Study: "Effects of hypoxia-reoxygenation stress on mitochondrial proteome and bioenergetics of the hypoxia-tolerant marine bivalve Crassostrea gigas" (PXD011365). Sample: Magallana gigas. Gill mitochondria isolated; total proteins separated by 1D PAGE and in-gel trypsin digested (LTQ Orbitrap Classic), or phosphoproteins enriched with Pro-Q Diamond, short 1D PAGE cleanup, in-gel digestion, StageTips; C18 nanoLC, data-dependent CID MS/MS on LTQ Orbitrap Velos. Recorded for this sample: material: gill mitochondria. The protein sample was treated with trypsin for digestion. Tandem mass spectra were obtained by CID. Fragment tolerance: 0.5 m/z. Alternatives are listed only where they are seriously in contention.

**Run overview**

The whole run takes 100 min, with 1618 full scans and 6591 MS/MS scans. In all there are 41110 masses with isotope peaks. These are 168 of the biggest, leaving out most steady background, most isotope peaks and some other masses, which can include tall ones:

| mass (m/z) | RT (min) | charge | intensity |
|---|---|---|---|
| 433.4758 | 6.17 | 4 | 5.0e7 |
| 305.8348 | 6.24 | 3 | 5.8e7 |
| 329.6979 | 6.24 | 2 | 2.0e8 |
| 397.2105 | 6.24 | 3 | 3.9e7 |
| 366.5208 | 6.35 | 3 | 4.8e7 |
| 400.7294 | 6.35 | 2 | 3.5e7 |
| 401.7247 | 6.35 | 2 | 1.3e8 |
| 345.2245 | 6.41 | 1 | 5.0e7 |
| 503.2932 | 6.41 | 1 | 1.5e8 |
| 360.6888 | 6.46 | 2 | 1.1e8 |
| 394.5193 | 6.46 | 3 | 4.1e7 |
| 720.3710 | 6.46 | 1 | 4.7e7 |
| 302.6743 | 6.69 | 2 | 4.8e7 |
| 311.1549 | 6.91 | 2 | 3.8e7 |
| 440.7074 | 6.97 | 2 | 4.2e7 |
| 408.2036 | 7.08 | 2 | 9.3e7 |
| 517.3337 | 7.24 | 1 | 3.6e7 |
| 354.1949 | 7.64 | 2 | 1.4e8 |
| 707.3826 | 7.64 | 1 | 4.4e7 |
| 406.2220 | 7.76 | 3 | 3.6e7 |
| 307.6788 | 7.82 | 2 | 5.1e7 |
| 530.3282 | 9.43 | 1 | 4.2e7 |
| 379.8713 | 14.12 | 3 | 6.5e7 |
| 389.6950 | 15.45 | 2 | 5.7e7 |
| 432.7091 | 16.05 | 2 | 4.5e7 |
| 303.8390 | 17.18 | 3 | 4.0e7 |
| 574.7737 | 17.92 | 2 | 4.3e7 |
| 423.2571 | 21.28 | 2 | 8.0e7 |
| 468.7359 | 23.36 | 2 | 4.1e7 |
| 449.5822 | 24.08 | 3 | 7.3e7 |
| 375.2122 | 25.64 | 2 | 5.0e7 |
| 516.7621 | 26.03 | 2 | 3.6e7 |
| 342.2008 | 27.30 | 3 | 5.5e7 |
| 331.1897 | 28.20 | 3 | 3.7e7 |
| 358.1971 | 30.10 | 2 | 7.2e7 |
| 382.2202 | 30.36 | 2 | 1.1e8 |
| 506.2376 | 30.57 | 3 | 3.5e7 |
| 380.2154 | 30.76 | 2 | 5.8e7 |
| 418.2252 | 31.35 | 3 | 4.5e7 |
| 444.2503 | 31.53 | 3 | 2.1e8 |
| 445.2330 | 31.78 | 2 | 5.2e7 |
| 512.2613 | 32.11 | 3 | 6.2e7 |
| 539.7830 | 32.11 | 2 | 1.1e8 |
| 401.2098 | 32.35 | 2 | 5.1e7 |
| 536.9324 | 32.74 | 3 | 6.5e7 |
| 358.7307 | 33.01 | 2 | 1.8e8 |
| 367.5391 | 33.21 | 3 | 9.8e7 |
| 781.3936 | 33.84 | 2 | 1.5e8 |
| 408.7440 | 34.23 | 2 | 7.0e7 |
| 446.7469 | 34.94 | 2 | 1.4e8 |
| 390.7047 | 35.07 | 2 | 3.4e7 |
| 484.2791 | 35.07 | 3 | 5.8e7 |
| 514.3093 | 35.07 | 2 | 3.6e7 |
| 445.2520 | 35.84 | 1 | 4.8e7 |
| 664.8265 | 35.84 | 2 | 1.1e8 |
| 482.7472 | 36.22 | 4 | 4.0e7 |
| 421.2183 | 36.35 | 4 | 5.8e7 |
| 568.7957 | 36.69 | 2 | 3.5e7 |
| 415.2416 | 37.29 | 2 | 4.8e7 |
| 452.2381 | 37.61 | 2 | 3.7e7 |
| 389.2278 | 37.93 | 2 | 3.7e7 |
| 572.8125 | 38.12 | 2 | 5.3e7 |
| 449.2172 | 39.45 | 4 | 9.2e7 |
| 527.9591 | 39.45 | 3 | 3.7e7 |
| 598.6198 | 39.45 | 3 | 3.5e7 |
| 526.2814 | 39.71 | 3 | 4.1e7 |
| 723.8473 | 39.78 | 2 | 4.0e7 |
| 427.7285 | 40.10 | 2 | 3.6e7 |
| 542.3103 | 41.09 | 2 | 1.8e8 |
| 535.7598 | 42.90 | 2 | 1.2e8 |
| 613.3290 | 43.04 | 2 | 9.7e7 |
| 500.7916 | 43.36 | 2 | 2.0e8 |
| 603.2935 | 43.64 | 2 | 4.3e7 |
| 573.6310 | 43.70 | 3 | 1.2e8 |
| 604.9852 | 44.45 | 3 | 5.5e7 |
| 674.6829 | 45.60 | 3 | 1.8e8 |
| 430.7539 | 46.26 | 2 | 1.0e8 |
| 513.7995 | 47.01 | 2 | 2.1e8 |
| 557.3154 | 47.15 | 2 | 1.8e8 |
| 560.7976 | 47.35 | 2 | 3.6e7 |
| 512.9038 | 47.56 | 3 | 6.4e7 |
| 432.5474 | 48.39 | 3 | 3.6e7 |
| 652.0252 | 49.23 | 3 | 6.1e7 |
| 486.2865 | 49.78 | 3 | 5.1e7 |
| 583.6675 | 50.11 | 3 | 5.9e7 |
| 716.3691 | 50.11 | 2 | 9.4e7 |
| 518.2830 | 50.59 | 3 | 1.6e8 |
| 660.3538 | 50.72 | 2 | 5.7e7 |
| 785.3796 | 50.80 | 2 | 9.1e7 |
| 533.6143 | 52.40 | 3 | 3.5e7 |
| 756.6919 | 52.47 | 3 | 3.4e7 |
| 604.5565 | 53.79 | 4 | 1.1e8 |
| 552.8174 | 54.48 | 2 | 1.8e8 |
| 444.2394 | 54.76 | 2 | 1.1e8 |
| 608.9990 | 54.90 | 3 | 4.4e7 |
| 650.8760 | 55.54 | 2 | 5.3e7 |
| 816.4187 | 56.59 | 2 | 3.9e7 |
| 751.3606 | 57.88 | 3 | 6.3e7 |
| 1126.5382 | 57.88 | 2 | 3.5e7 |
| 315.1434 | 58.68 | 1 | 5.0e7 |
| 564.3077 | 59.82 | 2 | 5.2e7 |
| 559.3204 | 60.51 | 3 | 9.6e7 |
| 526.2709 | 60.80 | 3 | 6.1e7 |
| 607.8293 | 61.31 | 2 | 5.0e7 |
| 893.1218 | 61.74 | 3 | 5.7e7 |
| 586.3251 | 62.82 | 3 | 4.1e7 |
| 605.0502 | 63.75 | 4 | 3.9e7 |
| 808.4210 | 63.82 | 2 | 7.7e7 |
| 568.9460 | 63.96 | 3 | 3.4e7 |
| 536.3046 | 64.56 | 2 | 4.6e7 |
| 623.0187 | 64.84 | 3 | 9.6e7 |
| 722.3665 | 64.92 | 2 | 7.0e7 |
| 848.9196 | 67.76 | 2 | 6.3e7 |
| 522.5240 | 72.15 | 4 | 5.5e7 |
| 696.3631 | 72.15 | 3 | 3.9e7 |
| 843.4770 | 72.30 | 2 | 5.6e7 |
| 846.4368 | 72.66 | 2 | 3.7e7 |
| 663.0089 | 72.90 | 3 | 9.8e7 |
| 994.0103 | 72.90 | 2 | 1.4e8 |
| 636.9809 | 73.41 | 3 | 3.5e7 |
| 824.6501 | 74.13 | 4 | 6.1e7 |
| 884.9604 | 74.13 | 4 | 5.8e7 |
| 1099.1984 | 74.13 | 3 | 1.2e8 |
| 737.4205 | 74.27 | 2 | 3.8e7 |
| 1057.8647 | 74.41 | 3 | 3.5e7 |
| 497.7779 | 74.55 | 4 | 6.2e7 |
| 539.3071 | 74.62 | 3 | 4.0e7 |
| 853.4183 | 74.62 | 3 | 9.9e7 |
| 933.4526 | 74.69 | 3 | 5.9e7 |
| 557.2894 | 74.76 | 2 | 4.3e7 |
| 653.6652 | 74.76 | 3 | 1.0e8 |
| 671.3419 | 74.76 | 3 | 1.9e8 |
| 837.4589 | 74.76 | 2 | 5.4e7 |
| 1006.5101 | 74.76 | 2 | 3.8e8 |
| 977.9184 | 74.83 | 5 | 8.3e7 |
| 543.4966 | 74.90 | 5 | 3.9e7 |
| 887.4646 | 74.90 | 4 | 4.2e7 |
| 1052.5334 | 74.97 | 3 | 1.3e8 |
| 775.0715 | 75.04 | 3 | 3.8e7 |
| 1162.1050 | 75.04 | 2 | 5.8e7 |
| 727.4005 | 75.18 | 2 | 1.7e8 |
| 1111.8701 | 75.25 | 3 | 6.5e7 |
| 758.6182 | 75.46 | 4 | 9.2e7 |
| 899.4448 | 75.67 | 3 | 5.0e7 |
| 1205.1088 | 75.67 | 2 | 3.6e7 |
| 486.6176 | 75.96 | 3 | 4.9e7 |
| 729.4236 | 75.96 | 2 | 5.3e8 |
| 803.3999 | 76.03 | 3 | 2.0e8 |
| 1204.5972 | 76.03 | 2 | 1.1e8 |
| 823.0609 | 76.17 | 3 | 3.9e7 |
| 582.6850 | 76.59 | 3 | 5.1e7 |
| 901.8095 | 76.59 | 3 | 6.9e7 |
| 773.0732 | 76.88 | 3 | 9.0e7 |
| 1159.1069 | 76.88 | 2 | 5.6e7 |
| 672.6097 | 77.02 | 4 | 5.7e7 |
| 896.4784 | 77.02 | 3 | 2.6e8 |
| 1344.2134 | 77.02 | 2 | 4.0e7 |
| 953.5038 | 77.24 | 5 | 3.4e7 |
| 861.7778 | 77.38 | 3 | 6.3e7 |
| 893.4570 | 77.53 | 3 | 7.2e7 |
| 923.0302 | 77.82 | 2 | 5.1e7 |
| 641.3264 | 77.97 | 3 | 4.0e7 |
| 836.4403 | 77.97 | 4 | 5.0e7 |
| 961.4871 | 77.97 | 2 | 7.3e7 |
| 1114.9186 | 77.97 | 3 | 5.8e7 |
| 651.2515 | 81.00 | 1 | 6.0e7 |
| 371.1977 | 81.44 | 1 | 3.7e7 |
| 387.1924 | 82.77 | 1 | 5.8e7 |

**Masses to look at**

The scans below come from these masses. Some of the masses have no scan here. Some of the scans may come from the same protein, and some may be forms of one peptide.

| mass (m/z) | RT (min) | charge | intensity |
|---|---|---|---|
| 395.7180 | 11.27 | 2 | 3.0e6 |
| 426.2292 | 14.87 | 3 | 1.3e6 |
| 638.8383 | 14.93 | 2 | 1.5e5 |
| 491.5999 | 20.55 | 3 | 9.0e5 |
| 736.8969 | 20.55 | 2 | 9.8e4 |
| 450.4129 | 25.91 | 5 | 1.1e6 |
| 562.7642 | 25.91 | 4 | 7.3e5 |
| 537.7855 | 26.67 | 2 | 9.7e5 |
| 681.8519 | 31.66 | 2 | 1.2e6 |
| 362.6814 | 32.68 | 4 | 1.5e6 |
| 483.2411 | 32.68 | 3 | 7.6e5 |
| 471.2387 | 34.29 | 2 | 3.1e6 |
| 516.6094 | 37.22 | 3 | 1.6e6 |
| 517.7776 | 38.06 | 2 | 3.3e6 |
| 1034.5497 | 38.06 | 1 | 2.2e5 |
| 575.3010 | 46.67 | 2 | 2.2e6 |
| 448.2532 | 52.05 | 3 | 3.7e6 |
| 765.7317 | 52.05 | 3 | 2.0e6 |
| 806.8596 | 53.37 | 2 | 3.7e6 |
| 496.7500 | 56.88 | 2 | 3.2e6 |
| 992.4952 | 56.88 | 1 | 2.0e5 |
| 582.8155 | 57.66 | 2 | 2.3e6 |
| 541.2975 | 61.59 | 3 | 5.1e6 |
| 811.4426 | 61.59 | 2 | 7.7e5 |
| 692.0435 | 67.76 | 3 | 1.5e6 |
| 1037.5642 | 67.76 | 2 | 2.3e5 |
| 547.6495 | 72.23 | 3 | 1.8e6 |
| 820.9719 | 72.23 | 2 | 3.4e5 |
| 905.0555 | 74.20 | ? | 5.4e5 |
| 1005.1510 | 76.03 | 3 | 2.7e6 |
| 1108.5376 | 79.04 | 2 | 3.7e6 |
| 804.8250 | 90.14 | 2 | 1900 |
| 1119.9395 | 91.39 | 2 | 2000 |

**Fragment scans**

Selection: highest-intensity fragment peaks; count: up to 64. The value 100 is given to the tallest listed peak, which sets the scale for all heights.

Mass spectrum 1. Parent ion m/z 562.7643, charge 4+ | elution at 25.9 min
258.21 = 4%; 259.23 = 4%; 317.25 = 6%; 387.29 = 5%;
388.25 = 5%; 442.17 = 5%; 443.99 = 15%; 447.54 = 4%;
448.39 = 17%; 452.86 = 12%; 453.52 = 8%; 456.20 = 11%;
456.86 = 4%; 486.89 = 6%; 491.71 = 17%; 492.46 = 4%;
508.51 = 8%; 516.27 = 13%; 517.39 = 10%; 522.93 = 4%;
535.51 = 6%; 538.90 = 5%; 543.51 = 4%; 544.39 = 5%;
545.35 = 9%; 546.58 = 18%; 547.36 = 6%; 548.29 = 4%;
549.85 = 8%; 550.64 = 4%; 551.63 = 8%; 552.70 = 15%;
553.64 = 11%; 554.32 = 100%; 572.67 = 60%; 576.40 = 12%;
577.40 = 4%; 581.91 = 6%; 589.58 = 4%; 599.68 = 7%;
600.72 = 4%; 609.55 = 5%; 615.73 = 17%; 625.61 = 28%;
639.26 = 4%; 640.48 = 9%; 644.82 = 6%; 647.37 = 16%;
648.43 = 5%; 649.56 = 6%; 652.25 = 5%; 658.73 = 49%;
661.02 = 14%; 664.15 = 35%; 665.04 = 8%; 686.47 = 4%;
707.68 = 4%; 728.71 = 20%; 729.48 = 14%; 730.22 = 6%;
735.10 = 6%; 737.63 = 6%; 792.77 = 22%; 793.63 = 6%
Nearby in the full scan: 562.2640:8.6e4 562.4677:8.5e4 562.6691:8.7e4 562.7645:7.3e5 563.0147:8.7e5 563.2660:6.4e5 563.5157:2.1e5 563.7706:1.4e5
ID: QFEETRHASEEEKAQMAAR (very high)
Matched peaks:
317.25	y3
448.39	y4
576.40	y5
647.37	y6
452.86	y8²⁺
581.91	y10²⁺
625.61	y11²⁺
661.02	y12²⁺
572.67	y15³⁺
658.73	y17³⁺
258.21	b2-H2O
516.27	b4-H2O
664.15	b11-H2O²⁺
577.40	y5+i
648.43	y6+i

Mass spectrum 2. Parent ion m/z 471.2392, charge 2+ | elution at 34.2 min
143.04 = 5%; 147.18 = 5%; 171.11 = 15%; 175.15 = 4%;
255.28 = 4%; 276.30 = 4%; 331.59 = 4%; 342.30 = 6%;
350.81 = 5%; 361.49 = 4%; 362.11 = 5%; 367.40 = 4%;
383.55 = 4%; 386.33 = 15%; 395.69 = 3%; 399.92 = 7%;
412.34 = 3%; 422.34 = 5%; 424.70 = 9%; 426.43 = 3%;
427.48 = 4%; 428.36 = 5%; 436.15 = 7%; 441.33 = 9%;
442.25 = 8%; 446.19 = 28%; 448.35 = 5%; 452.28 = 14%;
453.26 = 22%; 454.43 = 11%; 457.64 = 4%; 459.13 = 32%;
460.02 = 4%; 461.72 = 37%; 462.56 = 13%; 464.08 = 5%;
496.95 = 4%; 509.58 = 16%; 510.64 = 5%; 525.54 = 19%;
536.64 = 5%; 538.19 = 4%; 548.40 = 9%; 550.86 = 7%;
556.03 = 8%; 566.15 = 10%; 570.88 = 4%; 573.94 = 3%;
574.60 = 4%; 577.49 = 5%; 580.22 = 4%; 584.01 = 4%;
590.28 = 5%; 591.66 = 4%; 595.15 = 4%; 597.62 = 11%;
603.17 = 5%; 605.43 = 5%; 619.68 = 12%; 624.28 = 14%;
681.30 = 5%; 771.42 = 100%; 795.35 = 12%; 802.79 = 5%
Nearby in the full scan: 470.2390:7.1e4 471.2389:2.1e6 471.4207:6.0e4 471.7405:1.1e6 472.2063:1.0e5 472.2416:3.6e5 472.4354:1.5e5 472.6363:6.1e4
ID: no peptide assigned

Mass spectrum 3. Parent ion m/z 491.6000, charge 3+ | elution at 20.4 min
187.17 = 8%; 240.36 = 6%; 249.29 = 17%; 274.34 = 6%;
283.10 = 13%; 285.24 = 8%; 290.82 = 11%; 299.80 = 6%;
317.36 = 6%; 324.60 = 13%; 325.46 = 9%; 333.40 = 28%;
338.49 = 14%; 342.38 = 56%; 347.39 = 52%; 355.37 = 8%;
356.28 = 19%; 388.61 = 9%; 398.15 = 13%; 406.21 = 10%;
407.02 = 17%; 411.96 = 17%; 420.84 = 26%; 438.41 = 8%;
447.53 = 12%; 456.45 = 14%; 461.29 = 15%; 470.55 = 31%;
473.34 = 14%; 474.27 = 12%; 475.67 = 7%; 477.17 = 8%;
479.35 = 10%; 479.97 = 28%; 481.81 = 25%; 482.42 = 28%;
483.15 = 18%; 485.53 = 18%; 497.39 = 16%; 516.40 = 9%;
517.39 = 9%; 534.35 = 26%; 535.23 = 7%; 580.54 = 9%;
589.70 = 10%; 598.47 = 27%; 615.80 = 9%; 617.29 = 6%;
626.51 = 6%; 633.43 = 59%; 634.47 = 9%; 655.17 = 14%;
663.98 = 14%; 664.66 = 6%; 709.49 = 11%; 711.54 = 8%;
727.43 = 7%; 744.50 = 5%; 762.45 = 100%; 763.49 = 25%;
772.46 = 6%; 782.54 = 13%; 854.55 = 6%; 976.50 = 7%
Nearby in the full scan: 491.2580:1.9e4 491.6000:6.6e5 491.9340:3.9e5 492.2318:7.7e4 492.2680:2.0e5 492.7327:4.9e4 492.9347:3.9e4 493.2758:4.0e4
ID: RKPDTIEVQQMK (very high)
Matched peaks:
406.21	y3
534.35	y4
633.43	y5
317.36	y5²⁺
762.45	y6
438.41	y7²⁺
976.50	y8
285.24	b2
497.39	b4
249.29	b4²⁺
299.80	b5²⁺
711.54	b6
356.28	b6²⁺
420.84	b7²⁺
470.55	b8²⁺
663.98	b11²⁺
744.50	y6-H2O
479.97	y8-H2O²⁺
479.35	b4-H2O
347.39	b6-H2O²⁺
411.96	b7-H2O²⁺
461.29	b8-H2O²⁺
598.47	b5 or b10²⁺
535.23	y4+i
634.47	y5+i
763.49	y6+i

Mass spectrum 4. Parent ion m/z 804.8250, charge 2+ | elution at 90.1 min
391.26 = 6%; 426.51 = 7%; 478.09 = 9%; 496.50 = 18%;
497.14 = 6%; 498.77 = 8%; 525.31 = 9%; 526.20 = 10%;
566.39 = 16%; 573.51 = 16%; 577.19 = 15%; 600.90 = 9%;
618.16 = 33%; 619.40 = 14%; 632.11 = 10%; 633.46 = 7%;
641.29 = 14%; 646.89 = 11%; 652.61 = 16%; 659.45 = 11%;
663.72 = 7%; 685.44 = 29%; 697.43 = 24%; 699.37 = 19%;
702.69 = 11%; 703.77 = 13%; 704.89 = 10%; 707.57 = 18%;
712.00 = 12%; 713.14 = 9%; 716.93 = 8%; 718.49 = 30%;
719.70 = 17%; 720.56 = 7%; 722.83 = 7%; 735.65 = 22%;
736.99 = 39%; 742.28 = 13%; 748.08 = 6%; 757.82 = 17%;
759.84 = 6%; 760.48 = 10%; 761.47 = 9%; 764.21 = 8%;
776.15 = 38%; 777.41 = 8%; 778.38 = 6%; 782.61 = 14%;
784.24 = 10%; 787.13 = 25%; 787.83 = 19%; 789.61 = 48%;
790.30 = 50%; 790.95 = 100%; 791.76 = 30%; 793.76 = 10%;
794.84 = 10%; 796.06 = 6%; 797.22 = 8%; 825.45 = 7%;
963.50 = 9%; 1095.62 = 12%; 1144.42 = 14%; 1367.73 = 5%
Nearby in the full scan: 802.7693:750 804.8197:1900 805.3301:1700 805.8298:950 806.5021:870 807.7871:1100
ID: no reliable match

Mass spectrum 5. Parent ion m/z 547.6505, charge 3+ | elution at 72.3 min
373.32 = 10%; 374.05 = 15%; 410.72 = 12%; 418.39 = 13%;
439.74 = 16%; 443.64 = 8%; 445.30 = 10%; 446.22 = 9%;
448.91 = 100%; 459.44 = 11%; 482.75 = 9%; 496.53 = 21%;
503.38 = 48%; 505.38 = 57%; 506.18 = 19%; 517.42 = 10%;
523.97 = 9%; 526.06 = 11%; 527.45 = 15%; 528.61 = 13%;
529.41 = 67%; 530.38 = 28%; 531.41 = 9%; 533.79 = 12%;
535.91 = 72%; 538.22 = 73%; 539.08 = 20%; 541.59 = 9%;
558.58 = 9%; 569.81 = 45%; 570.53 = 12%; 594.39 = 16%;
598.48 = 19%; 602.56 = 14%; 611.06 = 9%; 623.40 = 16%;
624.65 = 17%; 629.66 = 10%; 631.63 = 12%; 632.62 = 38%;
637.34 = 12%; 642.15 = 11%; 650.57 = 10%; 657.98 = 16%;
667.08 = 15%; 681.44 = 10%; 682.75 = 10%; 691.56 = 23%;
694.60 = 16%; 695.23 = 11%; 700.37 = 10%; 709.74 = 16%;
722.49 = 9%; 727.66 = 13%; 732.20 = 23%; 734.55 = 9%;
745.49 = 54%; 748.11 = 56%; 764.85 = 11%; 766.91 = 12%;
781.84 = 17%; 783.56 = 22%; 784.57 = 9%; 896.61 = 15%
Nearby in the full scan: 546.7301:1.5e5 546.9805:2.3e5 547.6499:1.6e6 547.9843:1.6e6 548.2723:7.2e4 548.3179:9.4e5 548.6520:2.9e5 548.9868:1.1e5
ID: RLPVTTDIIEGWIK (very high)
Matched peaks:
503.38	y4
632.62	y5
745.49	y6
538.22	y9²⁺
783.56	b7
896.61	b8
448.91	b8²⁺
505.38	b9²⁺
569.81	b10²⁺
598.48	b11²⁺
691.56	b12²⁺
748.11	b13²⁺
784.57	b7+i

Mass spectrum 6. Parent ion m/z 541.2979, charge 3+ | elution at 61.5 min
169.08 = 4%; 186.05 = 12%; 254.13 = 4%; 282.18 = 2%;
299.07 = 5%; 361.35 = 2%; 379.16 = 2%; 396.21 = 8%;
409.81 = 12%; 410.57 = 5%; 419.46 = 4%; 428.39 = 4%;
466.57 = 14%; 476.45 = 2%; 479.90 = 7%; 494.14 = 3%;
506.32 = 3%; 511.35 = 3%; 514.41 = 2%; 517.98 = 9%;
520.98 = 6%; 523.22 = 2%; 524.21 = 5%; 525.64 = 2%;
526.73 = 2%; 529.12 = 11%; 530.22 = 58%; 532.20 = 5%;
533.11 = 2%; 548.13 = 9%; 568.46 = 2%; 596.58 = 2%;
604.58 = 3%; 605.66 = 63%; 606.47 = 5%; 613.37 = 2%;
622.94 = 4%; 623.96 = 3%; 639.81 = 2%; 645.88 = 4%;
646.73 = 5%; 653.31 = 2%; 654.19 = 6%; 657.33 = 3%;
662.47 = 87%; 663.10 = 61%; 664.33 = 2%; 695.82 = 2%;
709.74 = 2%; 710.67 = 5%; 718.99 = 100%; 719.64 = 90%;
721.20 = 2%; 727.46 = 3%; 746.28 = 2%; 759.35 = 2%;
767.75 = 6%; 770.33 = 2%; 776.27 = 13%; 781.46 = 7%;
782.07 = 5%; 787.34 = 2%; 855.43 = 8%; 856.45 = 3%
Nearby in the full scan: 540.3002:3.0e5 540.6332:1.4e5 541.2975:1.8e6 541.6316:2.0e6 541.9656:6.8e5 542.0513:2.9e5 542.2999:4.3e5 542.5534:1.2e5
ID: ANINDYLTLKDITK (very high)
Matched peaks:
361.35	y3
409.81	y7²⁺
466.57	y8²⁺
548.13	y9²⁺
605.66	y10²⁺
662.47	y11²⁺
718.99	y12²⁺
776.27	y13²⁺
517.98	y13³⁺
186.05	b2
299.07	b3
169.08	b2-NH3
396.21	b4-NH3

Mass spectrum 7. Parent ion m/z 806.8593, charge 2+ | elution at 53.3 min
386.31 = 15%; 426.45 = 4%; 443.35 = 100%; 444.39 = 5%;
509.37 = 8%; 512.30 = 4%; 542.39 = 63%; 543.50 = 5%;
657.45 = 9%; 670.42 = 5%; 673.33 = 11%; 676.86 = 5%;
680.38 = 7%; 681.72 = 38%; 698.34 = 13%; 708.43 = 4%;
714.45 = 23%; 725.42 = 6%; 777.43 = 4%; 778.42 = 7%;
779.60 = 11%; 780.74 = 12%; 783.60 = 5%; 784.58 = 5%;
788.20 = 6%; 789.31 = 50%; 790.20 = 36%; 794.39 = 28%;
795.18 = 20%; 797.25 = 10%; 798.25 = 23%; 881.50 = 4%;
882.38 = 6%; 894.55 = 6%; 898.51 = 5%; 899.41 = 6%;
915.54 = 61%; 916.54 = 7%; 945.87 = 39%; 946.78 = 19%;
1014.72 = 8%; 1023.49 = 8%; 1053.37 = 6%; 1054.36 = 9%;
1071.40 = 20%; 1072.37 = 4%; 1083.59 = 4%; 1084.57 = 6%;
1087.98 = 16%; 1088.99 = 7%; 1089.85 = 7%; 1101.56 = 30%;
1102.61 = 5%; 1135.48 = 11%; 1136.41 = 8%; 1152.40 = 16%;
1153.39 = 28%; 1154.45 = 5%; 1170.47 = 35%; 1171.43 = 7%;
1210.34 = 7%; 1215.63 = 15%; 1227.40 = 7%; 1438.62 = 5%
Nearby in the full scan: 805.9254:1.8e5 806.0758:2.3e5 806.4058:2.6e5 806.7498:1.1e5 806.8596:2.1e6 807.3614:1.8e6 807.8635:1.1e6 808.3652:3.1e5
ID: YSFNWNSGDVGPNR (very high)
Matched peaks:
386.31	y3
443.35	y4
542.39	y5
657.45	y6
714.45	y7
915.54	y9
1101.56	y10
1215.63	y11
681.72	y12²⁺
725.42	y13²⁺
512.30	b4
698.34	b5
899.41	b7
1071.40	b9
1170.47	b10
1438.62	b13
898.51	y9-NH3
1083.59	y10-H2O
1084.57	y10-NH3
680.38	b5-H2O
794.39	b6-H2O
881.50	b7-H2O
882.38	b7-NH3
670.42	a5
798.25	precursor-H2O²⁺
444.39	y4+i
543.50	y5+i
916.54	y9+i
1072.37	b9+i
1102.61	y10+i
1171.43	b10+i

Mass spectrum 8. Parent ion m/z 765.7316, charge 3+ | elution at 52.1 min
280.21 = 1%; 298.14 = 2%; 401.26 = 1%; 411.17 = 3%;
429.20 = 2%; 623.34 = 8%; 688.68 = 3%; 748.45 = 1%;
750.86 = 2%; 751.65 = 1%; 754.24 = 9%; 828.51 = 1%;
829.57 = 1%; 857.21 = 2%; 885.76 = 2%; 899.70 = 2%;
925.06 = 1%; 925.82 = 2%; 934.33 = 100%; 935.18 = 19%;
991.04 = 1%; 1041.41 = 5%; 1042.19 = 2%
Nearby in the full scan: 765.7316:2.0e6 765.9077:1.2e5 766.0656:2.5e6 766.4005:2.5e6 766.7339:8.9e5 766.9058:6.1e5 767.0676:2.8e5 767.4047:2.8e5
ID: ITTIPGPDPTTKEDGNLADIAR (high)
Matched peaks:
934.33	y18²⁺
623.34	y18³⁺
1041.41	y20²⁺
429.20	b4
411.17	b4-H2O
754.24	y7-H2O or b15-NH3²⁺

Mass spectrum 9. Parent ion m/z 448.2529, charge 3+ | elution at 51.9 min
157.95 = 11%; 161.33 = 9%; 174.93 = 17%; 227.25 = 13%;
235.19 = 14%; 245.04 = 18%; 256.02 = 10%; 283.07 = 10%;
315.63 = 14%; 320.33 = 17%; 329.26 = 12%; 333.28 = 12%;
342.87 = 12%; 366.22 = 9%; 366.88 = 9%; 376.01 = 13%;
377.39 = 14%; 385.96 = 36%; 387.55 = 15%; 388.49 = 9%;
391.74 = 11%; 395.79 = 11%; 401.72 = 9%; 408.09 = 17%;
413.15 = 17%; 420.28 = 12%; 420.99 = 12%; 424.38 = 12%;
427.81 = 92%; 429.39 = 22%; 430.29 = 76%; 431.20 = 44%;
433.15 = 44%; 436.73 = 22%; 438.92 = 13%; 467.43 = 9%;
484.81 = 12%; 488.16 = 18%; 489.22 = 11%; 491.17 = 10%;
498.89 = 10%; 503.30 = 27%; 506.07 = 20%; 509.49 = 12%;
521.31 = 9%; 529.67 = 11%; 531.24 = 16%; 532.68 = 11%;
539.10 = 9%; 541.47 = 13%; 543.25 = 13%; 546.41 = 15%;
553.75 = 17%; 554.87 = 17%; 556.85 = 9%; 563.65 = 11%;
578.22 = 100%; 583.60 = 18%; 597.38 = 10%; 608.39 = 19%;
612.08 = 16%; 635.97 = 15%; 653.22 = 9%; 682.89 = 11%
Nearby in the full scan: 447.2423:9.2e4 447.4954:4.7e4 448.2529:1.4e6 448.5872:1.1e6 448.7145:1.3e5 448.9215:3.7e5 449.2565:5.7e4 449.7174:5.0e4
ID: unassigned

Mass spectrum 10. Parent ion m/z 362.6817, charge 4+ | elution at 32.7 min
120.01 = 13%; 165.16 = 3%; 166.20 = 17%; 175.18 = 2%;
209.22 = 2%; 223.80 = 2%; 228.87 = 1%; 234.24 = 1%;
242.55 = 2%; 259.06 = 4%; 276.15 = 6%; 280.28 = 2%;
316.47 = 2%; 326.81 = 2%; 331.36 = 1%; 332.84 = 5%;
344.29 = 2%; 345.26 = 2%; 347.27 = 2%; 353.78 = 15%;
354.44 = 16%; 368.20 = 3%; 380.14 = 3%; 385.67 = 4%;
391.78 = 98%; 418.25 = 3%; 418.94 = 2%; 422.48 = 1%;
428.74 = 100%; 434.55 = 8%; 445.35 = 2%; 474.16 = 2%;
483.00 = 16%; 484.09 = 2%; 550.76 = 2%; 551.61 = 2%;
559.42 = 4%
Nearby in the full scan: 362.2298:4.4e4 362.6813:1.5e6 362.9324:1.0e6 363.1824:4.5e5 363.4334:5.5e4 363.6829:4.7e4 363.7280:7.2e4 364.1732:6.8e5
ID: FQAHEEFLDRR (very high)
Matched peaks:
175.18	y1
166.20	y2²⁺
280.28	y4²⁺
353.78	y5²⁺
418.25	y6²⁺
483.00	y7²⁺
391.78	y9³⁺
276.15	b2
259.06	b2-NH3
120.01	F immonium

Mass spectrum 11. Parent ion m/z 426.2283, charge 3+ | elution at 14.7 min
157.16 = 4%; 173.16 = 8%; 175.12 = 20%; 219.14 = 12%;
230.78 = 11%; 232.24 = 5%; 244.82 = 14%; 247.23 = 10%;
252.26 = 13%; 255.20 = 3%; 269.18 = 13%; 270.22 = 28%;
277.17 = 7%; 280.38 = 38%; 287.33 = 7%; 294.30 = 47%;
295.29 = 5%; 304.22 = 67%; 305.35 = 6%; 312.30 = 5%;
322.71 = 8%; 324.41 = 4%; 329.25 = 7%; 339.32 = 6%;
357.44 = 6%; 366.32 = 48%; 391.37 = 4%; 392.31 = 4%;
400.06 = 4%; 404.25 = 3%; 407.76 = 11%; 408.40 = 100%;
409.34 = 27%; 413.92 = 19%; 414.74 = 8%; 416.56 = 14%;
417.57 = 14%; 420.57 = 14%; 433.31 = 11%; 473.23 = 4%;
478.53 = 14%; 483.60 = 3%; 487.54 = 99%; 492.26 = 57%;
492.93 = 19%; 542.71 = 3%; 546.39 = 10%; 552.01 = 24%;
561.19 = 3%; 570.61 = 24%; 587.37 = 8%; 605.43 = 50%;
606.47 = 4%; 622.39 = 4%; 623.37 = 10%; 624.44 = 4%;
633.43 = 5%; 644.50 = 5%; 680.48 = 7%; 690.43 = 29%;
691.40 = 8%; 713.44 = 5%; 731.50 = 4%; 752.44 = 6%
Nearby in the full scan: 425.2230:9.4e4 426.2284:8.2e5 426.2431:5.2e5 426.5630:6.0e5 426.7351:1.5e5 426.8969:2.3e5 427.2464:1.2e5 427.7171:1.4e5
ID: HRPPVGSIEER (very high)
Matched peaks:
175.12	y1
304.22	y2
433.31	y3
546.39	y4
633.43	y5
690.43	y6
492.26	y9²⁺
570.61	y10²⁺
391.37	b3
587.37	b5
644.50	b6
322.71	b6²⁺
731.50	b7
366.32	b7²⁺
487.54	b9²⁺
552.01	b10²⁺
157.16	y1-H2O
277.17	b2-NH3
413.92	b8-H2O²⁺
478.53	b9-H2O²⁺
244.82	b4²⁺ or b7³⁺
294.30	b2 or b5²⁺
420.57	precursor-H2O³⁺
691.40	y6+i

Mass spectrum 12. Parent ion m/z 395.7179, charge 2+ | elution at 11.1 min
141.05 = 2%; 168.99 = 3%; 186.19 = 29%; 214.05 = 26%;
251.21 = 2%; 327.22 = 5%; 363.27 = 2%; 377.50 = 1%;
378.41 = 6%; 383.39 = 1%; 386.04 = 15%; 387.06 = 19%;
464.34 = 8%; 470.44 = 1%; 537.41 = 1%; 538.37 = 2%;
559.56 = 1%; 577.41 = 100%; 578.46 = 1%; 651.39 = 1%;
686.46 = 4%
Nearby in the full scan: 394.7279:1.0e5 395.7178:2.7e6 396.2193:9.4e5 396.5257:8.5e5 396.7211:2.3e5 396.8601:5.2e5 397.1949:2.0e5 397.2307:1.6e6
ID: NVLTSEK (moderate)
Matched peaks:
363.27	y3
464.34	y4
577.41	y5
214.05	b2
327.22	b3
186.19	a2
387.06	precursor-H2O²⁺
578.46	y5+i

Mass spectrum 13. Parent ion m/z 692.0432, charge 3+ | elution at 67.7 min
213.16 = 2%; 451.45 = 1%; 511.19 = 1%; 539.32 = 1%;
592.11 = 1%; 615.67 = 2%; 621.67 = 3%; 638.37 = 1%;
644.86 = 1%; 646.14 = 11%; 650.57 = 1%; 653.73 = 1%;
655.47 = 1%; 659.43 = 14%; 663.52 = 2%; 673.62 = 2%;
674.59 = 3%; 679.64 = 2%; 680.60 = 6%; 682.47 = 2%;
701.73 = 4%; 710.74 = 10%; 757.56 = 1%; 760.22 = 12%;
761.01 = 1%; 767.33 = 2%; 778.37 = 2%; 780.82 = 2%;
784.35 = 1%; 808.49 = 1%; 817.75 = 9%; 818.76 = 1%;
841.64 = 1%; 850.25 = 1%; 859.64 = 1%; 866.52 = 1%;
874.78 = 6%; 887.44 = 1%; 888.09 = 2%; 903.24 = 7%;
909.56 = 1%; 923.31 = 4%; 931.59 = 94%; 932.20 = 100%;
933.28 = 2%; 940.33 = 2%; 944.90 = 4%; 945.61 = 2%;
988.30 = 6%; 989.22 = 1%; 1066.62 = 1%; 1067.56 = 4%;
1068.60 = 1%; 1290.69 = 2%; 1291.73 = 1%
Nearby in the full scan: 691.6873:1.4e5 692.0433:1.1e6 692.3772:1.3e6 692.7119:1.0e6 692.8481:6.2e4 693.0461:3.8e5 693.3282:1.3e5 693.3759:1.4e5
ID: VLGGNDVEPSSLKDLVYLR (very high)
Matched peaks:
1290.69	y11
646.14	y11²⁺
710.74	y12²⁺
760.22	y13²⁺
817.75	y14²⁺
874.78	y15²⁺
903.24	y16²⁺
931.59	y17²⁺
621.67	y17³⁺
988.30	y18²⁺
659.43	y18³⁺
1291.73	y11+i

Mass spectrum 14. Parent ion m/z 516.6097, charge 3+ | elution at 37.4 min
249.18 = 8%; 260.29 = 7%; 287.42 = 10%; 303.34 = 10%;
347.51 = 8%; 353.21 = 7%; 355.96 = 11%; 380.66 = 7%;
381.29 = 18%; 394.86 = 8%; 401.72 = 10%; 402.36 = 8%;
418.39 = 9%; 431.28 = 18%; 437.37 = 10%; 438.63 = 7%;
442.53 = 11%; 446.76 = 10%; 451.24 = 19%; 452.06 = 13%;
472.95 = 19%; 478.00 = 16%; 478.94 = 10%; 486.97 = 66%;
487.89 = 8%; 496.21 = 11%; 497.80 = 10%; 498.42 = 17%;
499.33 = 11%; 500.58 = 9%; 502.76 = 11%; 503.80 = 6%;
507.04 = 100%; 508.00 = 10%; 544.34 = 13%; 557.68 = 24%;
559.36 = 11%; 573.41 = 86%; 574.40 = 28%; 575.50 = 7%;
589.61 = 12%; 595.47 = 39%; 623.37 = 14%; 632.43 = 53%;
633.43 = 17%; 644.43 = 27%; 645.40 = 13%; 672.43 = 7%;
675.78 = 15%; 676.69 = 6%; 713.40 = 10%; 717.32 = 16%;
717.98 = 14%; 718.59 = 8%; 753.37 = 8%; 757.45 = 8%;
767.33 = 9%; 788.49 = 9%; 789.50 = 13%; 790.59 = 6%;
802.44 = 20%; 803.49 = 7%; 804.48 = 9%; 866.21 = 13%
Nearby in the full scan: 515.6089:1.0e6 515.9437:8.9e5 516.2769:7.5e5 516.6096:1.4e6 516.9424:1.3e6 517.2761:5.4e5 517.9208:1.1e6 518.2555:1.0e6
ID: not identified

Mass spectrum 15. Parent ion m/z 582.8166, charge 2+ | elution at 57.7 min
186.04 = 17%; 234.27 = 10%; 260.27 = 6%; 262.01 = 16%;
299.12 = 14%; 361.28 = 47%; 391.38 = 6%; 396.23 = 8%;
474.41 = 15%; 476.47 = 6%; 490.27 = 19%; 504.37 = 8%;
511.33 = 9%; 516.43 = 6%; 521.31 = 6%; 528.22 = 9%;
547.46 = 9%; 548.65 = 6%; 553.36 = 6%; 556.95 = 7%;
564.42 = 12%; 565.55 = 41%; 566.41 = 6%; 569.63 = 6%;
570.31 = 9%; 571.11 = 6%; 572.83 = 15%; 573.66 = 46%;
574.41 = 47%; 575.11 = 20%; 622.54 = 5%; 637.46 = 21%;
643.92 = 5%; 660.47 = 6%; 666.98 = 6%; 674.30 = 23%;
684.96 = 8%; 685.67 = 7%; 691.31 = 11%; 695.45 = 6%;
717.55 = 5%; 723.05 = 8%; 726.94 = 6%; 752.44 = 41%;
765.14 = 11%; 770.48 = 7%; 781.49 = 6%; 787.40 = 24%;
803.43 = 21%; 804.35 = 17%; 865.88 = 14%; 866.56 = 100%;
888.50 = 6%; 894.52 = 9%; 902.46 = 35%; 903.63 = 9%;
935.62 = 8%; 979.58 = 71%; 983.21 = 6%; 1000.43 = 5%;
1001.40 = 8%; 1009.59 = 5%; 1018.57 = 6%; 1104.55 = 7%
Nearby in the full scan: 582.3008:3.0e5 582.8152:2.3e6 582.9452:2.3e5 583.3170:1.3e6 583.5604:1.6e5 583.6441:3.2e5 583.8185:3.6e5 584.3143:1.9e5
Compared with scan 6, this peptide measures about 457.25 Da lighter. The peaks in common include scan 6's b2 and b3. Shifted by that mass, divided by the ion's charge: that scan's y12²⁺ to 490.27 (y8²⁺ here), y13²⁺ to 547.46 (y9²⁺ here).
ID: ANINDYLTLK (very high)
Matched peaks:
260.27	y2
361.28	y3
474.41	y4
637.46	y5
752.44	y6
866.56	y7
979.58	y8
490.27	y8²⁺
547.46	y9²⁺
186.04	b2
299.12	b3
528.22	b5
691.31	b6
1018.57	b9
396.23	b4-NH3
511.33	b5-NH3
674.30	b6-NH3
787.40	b7-NH3
888.50	b8-NH3
573.66	precursor-H2O²⁺

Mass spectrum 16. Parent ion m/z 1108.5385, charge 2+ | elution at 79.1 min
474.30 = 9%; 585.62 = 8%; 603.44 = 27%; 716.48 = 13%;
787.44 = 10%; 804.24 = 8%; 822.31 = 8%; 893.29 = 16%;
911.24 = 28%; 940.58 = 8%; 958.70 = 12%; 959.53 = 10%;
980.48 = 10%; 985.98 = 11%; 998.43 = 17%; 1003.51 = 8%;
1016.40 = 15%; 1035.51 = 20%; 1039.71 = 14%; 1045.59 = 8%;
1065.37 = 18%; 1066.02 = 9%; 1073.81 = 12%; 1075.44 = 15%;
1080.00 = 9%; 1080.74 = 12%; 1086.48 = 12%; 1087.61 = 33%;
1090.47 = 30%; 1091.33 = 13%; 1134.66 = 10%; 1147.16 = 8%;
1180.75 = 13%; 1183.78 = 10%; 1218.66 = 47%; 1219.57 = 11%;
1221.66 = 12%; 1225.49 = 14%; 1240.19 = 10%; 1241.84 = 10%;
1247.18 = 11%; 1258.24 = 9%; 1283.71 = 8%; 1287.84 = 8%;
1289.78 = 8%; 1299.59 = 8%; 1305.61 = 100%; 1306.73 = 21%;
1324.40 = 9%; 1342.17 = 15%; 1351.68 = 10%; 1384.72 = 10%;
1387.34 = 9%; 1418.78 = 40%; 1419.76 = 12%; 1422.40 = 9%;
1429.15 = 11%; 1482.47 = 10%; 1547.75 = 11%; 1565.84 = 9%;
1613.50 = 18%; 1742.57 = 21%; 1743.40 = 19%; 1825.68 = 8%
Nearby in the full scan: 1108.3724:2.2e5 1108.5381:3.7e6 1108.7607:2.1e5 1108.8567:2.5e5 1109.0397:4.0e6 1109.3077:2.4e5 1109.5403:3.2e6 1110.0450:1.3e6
ID: DASFDDFLSMEELLETLLK (low); DASFDDFLSMEELIETLLK (low)
Matched peaks under the best match:
474.30	y4
603.44	y5
716.48	y6
958.70	y8
1087.61	y9
1218.66	y10
1305.61	y11
1418.78	y12
1565.84	y13
911.24	b8
998.43	b9
1387.34	b12
1613.50	b14
1742.57	b15
940.58	y8-H2O
1287.84	y11-H2O
1547.75	y13-H2O
893.29	b8-H2O
980.48	b9-H2O
1482.47	b13-H2O
1825.68	b16-H2O
1219.57	y10+i
1306.73	y11+i
1419.76	y12+i
1743.40	b15+i

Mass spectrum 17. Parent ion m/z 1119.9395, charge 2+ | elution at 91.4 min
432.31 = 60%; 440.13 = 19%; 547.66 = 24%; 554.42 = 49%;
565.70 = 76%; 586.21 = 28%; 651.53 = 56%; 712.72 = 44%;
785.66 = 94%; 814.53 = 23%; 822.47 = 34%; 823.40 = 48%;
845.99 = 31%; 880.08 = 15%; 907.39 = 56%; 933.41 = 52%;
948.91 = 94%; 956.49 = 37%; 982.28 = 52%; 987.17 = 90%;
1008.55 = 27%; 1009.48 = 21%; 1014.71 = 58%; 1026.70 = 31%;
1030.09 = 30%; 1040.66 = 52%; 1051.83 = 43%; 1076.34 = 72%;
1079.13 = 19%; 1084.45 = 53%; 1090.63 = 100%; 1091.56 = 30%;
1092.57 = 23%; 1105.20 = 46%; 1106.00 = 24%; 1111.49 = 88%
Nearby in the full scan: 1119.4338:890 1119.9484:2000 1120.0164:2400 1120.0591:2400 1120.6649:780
ID: none found

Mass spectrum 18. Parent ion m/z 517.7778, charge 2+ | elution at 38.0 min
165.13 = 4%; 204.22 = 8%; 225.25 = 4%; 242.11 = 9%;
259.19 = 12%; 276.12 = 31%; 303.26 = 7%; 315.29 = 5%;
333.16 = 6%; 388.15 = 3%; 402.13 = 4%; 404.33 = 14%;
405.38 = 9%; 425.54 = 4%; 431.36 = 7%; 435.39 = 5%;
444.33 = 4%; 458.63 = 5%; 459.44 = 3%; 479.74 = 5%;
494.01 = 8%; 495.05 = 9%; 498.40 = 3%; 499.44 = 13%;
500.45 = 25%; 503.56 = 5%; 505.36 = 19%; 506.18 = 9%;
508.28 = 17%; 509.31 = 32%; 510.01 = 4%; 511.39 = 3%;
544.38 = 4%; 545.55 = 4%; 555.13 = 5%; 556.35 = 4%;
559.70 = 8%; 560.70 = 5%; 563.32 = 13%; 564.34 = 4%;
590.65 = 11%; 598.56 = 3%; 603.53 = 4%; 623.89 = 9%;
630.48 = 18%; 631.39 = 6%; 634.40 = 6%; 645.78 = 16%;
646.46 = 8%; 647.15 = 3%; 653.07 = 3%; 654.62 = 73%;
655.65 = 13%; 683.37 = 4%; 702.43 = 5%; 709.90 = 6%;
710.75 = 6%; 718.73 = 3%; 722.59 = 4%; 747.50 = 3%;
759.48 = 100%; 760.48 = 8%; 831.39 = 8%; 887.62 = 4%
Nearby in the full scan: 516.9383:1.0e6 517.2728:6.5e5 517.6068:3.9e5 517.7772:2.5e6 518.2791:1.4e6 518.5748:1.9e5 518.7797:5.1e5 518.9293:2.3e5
ID: FQEILAEGK (very high)
Matched peaks:
204.22	y2
333.16	y3
404.33	y4
630.48	y6
759.48	y7
887.62	y8
444.33	y8²⁺
276.12	b2
702.43	b6
831.39	b7
315.29	y3-H2O
499.44	y5-H2O
259.19	b2-NH3
388.15	b3-NH3
760.48	y7+i

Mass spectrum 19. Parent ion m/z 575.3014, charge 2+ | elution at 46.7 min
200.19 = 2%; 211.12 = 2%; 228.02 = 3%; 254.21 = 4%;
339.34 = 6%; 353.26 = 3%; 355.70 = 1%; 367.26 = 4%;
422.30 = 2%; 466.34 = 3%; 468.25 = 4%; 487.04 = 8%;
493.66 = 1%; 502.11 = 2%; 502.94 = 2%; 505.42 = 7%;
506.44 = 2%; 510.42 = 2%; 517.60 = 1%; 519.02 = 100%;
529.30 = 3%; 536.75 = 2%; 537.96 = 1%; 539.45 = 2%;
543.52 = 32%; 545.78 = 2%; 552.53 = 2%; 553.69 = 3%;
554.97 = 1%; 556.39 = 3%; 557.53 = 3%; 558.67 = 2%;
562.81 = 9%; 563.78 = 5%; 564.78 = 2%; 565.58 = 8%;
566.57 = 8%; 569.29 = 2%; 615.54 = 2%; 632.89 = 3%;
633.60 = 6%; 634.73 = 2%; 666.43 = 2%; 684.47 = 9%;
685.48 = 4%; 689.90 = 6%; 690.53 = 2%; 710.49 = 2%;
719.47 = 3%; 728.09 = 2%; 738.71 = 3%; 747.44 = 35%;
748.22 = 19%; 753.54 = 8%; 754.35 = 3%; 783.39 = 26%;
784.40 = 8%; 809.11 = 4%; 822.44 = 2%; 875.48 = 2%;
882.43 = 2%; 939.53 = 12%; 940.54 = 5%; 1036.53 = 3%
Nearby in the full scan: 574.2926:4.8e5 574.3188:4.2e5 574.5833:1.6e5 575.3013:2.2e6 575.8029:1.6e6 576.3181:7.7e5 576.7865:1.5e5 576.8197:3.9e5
ID: IPGVVDFM[+15.9949]QK (very high)
Matched peaks:
569.29	y4
684.47	y5
783.39	y6
882.43	y7
939.53	y8
1036.53	y9
519.02	y9²⁺
367.26	b4
466.34	b5
875.48	b8
339.34	a4
566.57	precursor-H2O²⁺
685.48	y5+i
784.40	y6+i
940.54	y8+i

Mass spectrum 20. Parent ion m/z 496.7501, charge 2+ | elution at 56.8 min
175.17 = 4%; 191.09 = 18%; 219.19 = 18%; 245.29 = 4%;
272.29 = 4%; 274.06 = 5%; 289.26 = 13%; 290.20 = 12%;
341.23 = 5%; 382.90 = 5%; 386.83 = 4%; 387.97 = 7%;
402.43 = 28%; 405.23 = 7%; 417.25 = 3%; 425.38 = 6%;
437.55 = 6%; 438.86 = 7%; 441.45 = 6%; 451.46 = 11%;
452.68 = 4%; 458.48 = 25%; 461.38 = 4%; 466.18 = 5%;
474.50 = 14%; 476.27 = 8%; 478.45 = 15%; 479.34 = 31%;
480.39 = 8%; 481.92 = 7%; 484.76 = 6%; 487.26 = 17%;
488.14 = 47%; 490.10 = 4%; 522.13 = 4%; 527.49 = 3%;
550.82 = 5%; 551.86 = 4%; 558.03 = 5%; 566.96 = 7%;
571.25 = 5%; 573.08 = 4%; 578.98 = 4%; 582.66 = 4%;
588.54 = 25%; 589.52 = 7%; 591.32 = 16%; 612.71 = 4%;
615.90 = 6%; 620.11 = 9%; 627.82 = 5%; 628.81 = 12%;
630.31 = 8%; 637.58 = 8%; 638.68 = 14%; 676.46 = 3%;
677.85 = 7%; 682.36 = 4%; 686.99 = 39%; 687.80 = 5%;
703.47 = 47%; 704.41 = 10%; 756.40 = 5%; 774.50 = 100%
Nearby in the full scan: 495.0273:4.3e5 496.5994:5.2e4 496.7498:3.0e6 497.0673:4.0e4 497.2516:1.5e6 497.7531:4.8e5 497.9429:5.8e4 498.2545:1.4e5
ID: AFADWINR (very high)
Matched peaks:
175.17	y1
289.26	y2
402.43	y3
588.54	y4
703.47	y5
774.50	y6
219.19	b2
290.20	b3
405.23	b4
591.32	b5
191.09	a2
676.46	a6
488.14	precursor-H2O²⁺
589.52	y4+i

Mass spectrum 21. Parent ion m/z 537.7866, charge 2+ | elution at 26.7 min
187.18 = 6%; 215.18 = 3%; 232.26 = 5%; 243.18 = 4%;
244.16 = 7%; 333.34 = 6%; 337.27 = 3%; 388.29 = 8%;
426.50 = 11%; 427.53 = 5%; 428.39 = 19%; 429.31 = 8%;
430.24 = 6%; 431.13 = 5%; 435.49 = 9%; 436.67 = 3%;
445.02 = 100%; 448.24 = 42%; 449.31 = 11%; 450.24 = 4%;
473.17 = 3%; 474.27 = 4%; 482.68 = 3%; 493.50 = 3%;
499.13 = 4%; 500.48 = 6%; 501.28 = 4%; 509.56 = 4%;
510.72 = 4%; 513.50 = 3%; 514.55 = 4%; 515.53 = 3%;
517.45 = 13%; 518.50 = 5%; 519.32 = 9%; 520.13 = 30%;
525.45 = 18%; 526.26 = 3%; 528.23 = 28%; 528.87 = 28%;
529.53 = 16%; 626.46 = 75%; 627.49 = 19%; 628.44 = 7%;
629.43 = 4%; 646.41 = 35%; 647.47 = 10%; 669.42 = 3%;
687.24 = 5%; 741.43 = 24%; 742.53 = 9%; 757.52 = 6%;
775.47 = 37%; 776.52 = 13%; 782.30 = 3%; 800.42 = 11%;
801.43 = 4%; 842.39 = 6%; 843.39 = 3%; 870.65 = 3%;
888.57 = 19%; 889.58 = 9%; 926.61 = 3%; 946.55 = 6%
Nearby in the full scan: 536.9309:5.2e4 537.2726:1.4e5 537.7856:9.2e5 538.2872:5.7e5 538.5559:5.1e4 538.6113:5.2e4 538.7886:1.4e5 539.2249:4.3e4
ID: ADELEELKK (high)
Matched peaks:
388.29	y3
517.45	y4
646.41	y5
888.57	y7
445.02	y7²⁺
187.18	b2
687.24	b6
800.42	b7
741.43	y6-H2O
669.42	b6-H2O
782.30	b7-H2O
528.87	precursor-H2O²⁺
518.50	y4+i
647.47	y5+i
742.53	y6-H2O+i
801.43	b7+i
889.58	y7+i

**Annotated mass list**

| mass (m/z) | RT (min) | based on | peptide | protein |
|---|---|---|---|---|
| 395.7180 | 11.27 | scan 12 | NVLTSEK (uncertain) | Alpha-galactosidase (A0A8W8LED3), if the peptide is right |
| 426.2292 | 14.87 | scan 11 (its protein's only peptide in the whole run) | HRPPVGSIEER | Uncharacterized protein (A0A8W8IC03) (rests on one peptide) |
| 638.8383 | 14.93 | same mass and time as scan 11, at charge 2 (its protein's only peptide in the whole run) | HRPPVGSIEER | Uncharacterized protein (A0A8W8IC03) (rests on one peptide) |
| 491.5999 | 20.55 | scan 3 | RKPDTIEVQQMK | Radixin (K1PUJ1) |
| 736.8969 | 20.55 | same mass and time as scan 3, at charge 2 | RKPDTIEVQQMK | Radixin (K1PUJ1) |
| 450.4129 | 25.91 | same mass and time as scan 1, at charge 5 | QFEETRHASEEEKAQMAAR | Radixin (K1PUJ1) |
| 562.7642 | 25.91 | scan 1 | QFEETRHASEEEKAQMAAR | Radixin (K1PUJ1) |
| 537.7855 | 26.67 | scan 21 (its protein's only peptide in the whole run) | ADELEELKK | Mitochondria-eating protein C-terminal domain-containing protein (A0A8W8LCD9) (rests on one peptide) |
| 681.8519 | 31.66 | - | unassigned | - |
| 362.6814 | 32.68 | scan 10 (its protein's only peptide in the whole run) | FQAHEEFLDRR | Proline dehydrogenase (A0A8W8JPY7) (rests on one peptide) |
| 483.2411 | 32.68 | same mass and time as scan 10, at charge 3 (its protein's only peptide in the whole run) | FQAHEEFLDRR | Proline dehydrogenase (A0A8W8JPY7) (rests on one peptide) |
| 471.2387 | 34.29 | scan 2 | unassigned | - |
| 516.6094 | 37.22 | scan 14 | unassigned | - |
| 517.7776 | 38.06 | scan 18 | FQEILAEGK | Mitochondrial-processing peptidase subunit alpha (K1PQM1) |
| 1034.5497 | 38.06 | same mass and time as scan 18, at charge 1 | FQEILAEGK | Mitochondrial-processing peptidase subunit alpha (K1PQM1) |
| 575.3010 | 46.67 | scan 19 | IPGVVDFM[+15.9949]QK | alpha-L-fucosidase (K1QC26) |
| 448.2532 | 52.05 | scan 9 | unassigned | - |
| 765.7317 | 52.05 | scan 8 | ITTIPGPDPTTKEDGNLADIAR | Cytochrome P450 20A1 (A0A8W8ME99) |
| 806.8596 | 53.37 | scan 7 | YSFNWNSGDVGPNR | alpha-L-fucosidase (K1QC26) |
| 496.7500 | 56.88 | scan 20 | AFADWINR | Plastin-2 (A0A8W8NS22) |
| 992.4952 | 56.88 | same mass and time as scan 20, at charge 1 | AFADWINR | Plastin-2 (A0A8W8NS22) |
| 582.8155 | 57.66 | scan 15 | ANINDYLTLK | alpha-L-fucosidase (K1QC26) |
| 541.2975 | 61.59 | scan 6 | ANINDYLTLKDITK | alpha-L-fucosidase (K1QC26) |
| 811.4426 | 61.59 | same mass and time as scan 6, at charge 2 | ANINDYLTLKDITK | alpha-L-fucosidase (K1QC26) |
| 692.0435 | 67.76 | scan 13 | VLGGNDVEPSSLKDLVYLR | Cytochrome P450 20A1 (A0A8W8ME99) |
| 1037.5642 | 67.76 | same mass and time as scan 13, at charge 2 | VLGGNDVEPSSLKDLVYLR | Cytochrome P450 20A1 (A0A8W8ME99) |
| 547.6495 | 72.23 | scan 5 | RLPVTTDIIEGWIK | Alpha-galactosidase (A0A8W8LED3) |
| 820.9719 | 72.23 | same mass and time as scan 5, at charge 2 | RLPVTTDIIEGWIK | Alpha-galactosidase (A0A8W8LED3) |
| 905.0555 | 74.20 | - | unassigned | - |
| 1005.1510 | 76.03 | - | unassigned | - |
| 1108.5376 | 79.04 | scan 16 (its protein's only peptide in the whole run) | DASFDDFLSMEELLETLLK (I or L uncertain) | alpha-L-fucosidase (K1QWY9) (rests on one peptide) |
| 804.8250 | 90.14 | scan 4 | unassigned | - |
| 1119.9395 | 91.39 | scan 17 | unassigned | - |

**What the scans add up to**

- Scans 1 and 3: 2 peptides of Radixin (CGI_10017309, K1PUJ1, Magallana gigas). These scans cover residues 312-323 and 412-430 of its 588 residues.
- Scans 6, 7, 15 and 19: 4 peptides of alpha-L-fucosidase (CGI_10025772, K1QC26, Magallana gigas). These scans cover residues 75-84, 138-151 and 300-313 of its 461 residues.
- Scans 8 and 13: 2 peptides of Cytochrome P450 20A1 (A0A8W8ME99, Magallana gigas). These scans cover residues 29-50 and 313-331 of its 469 residues.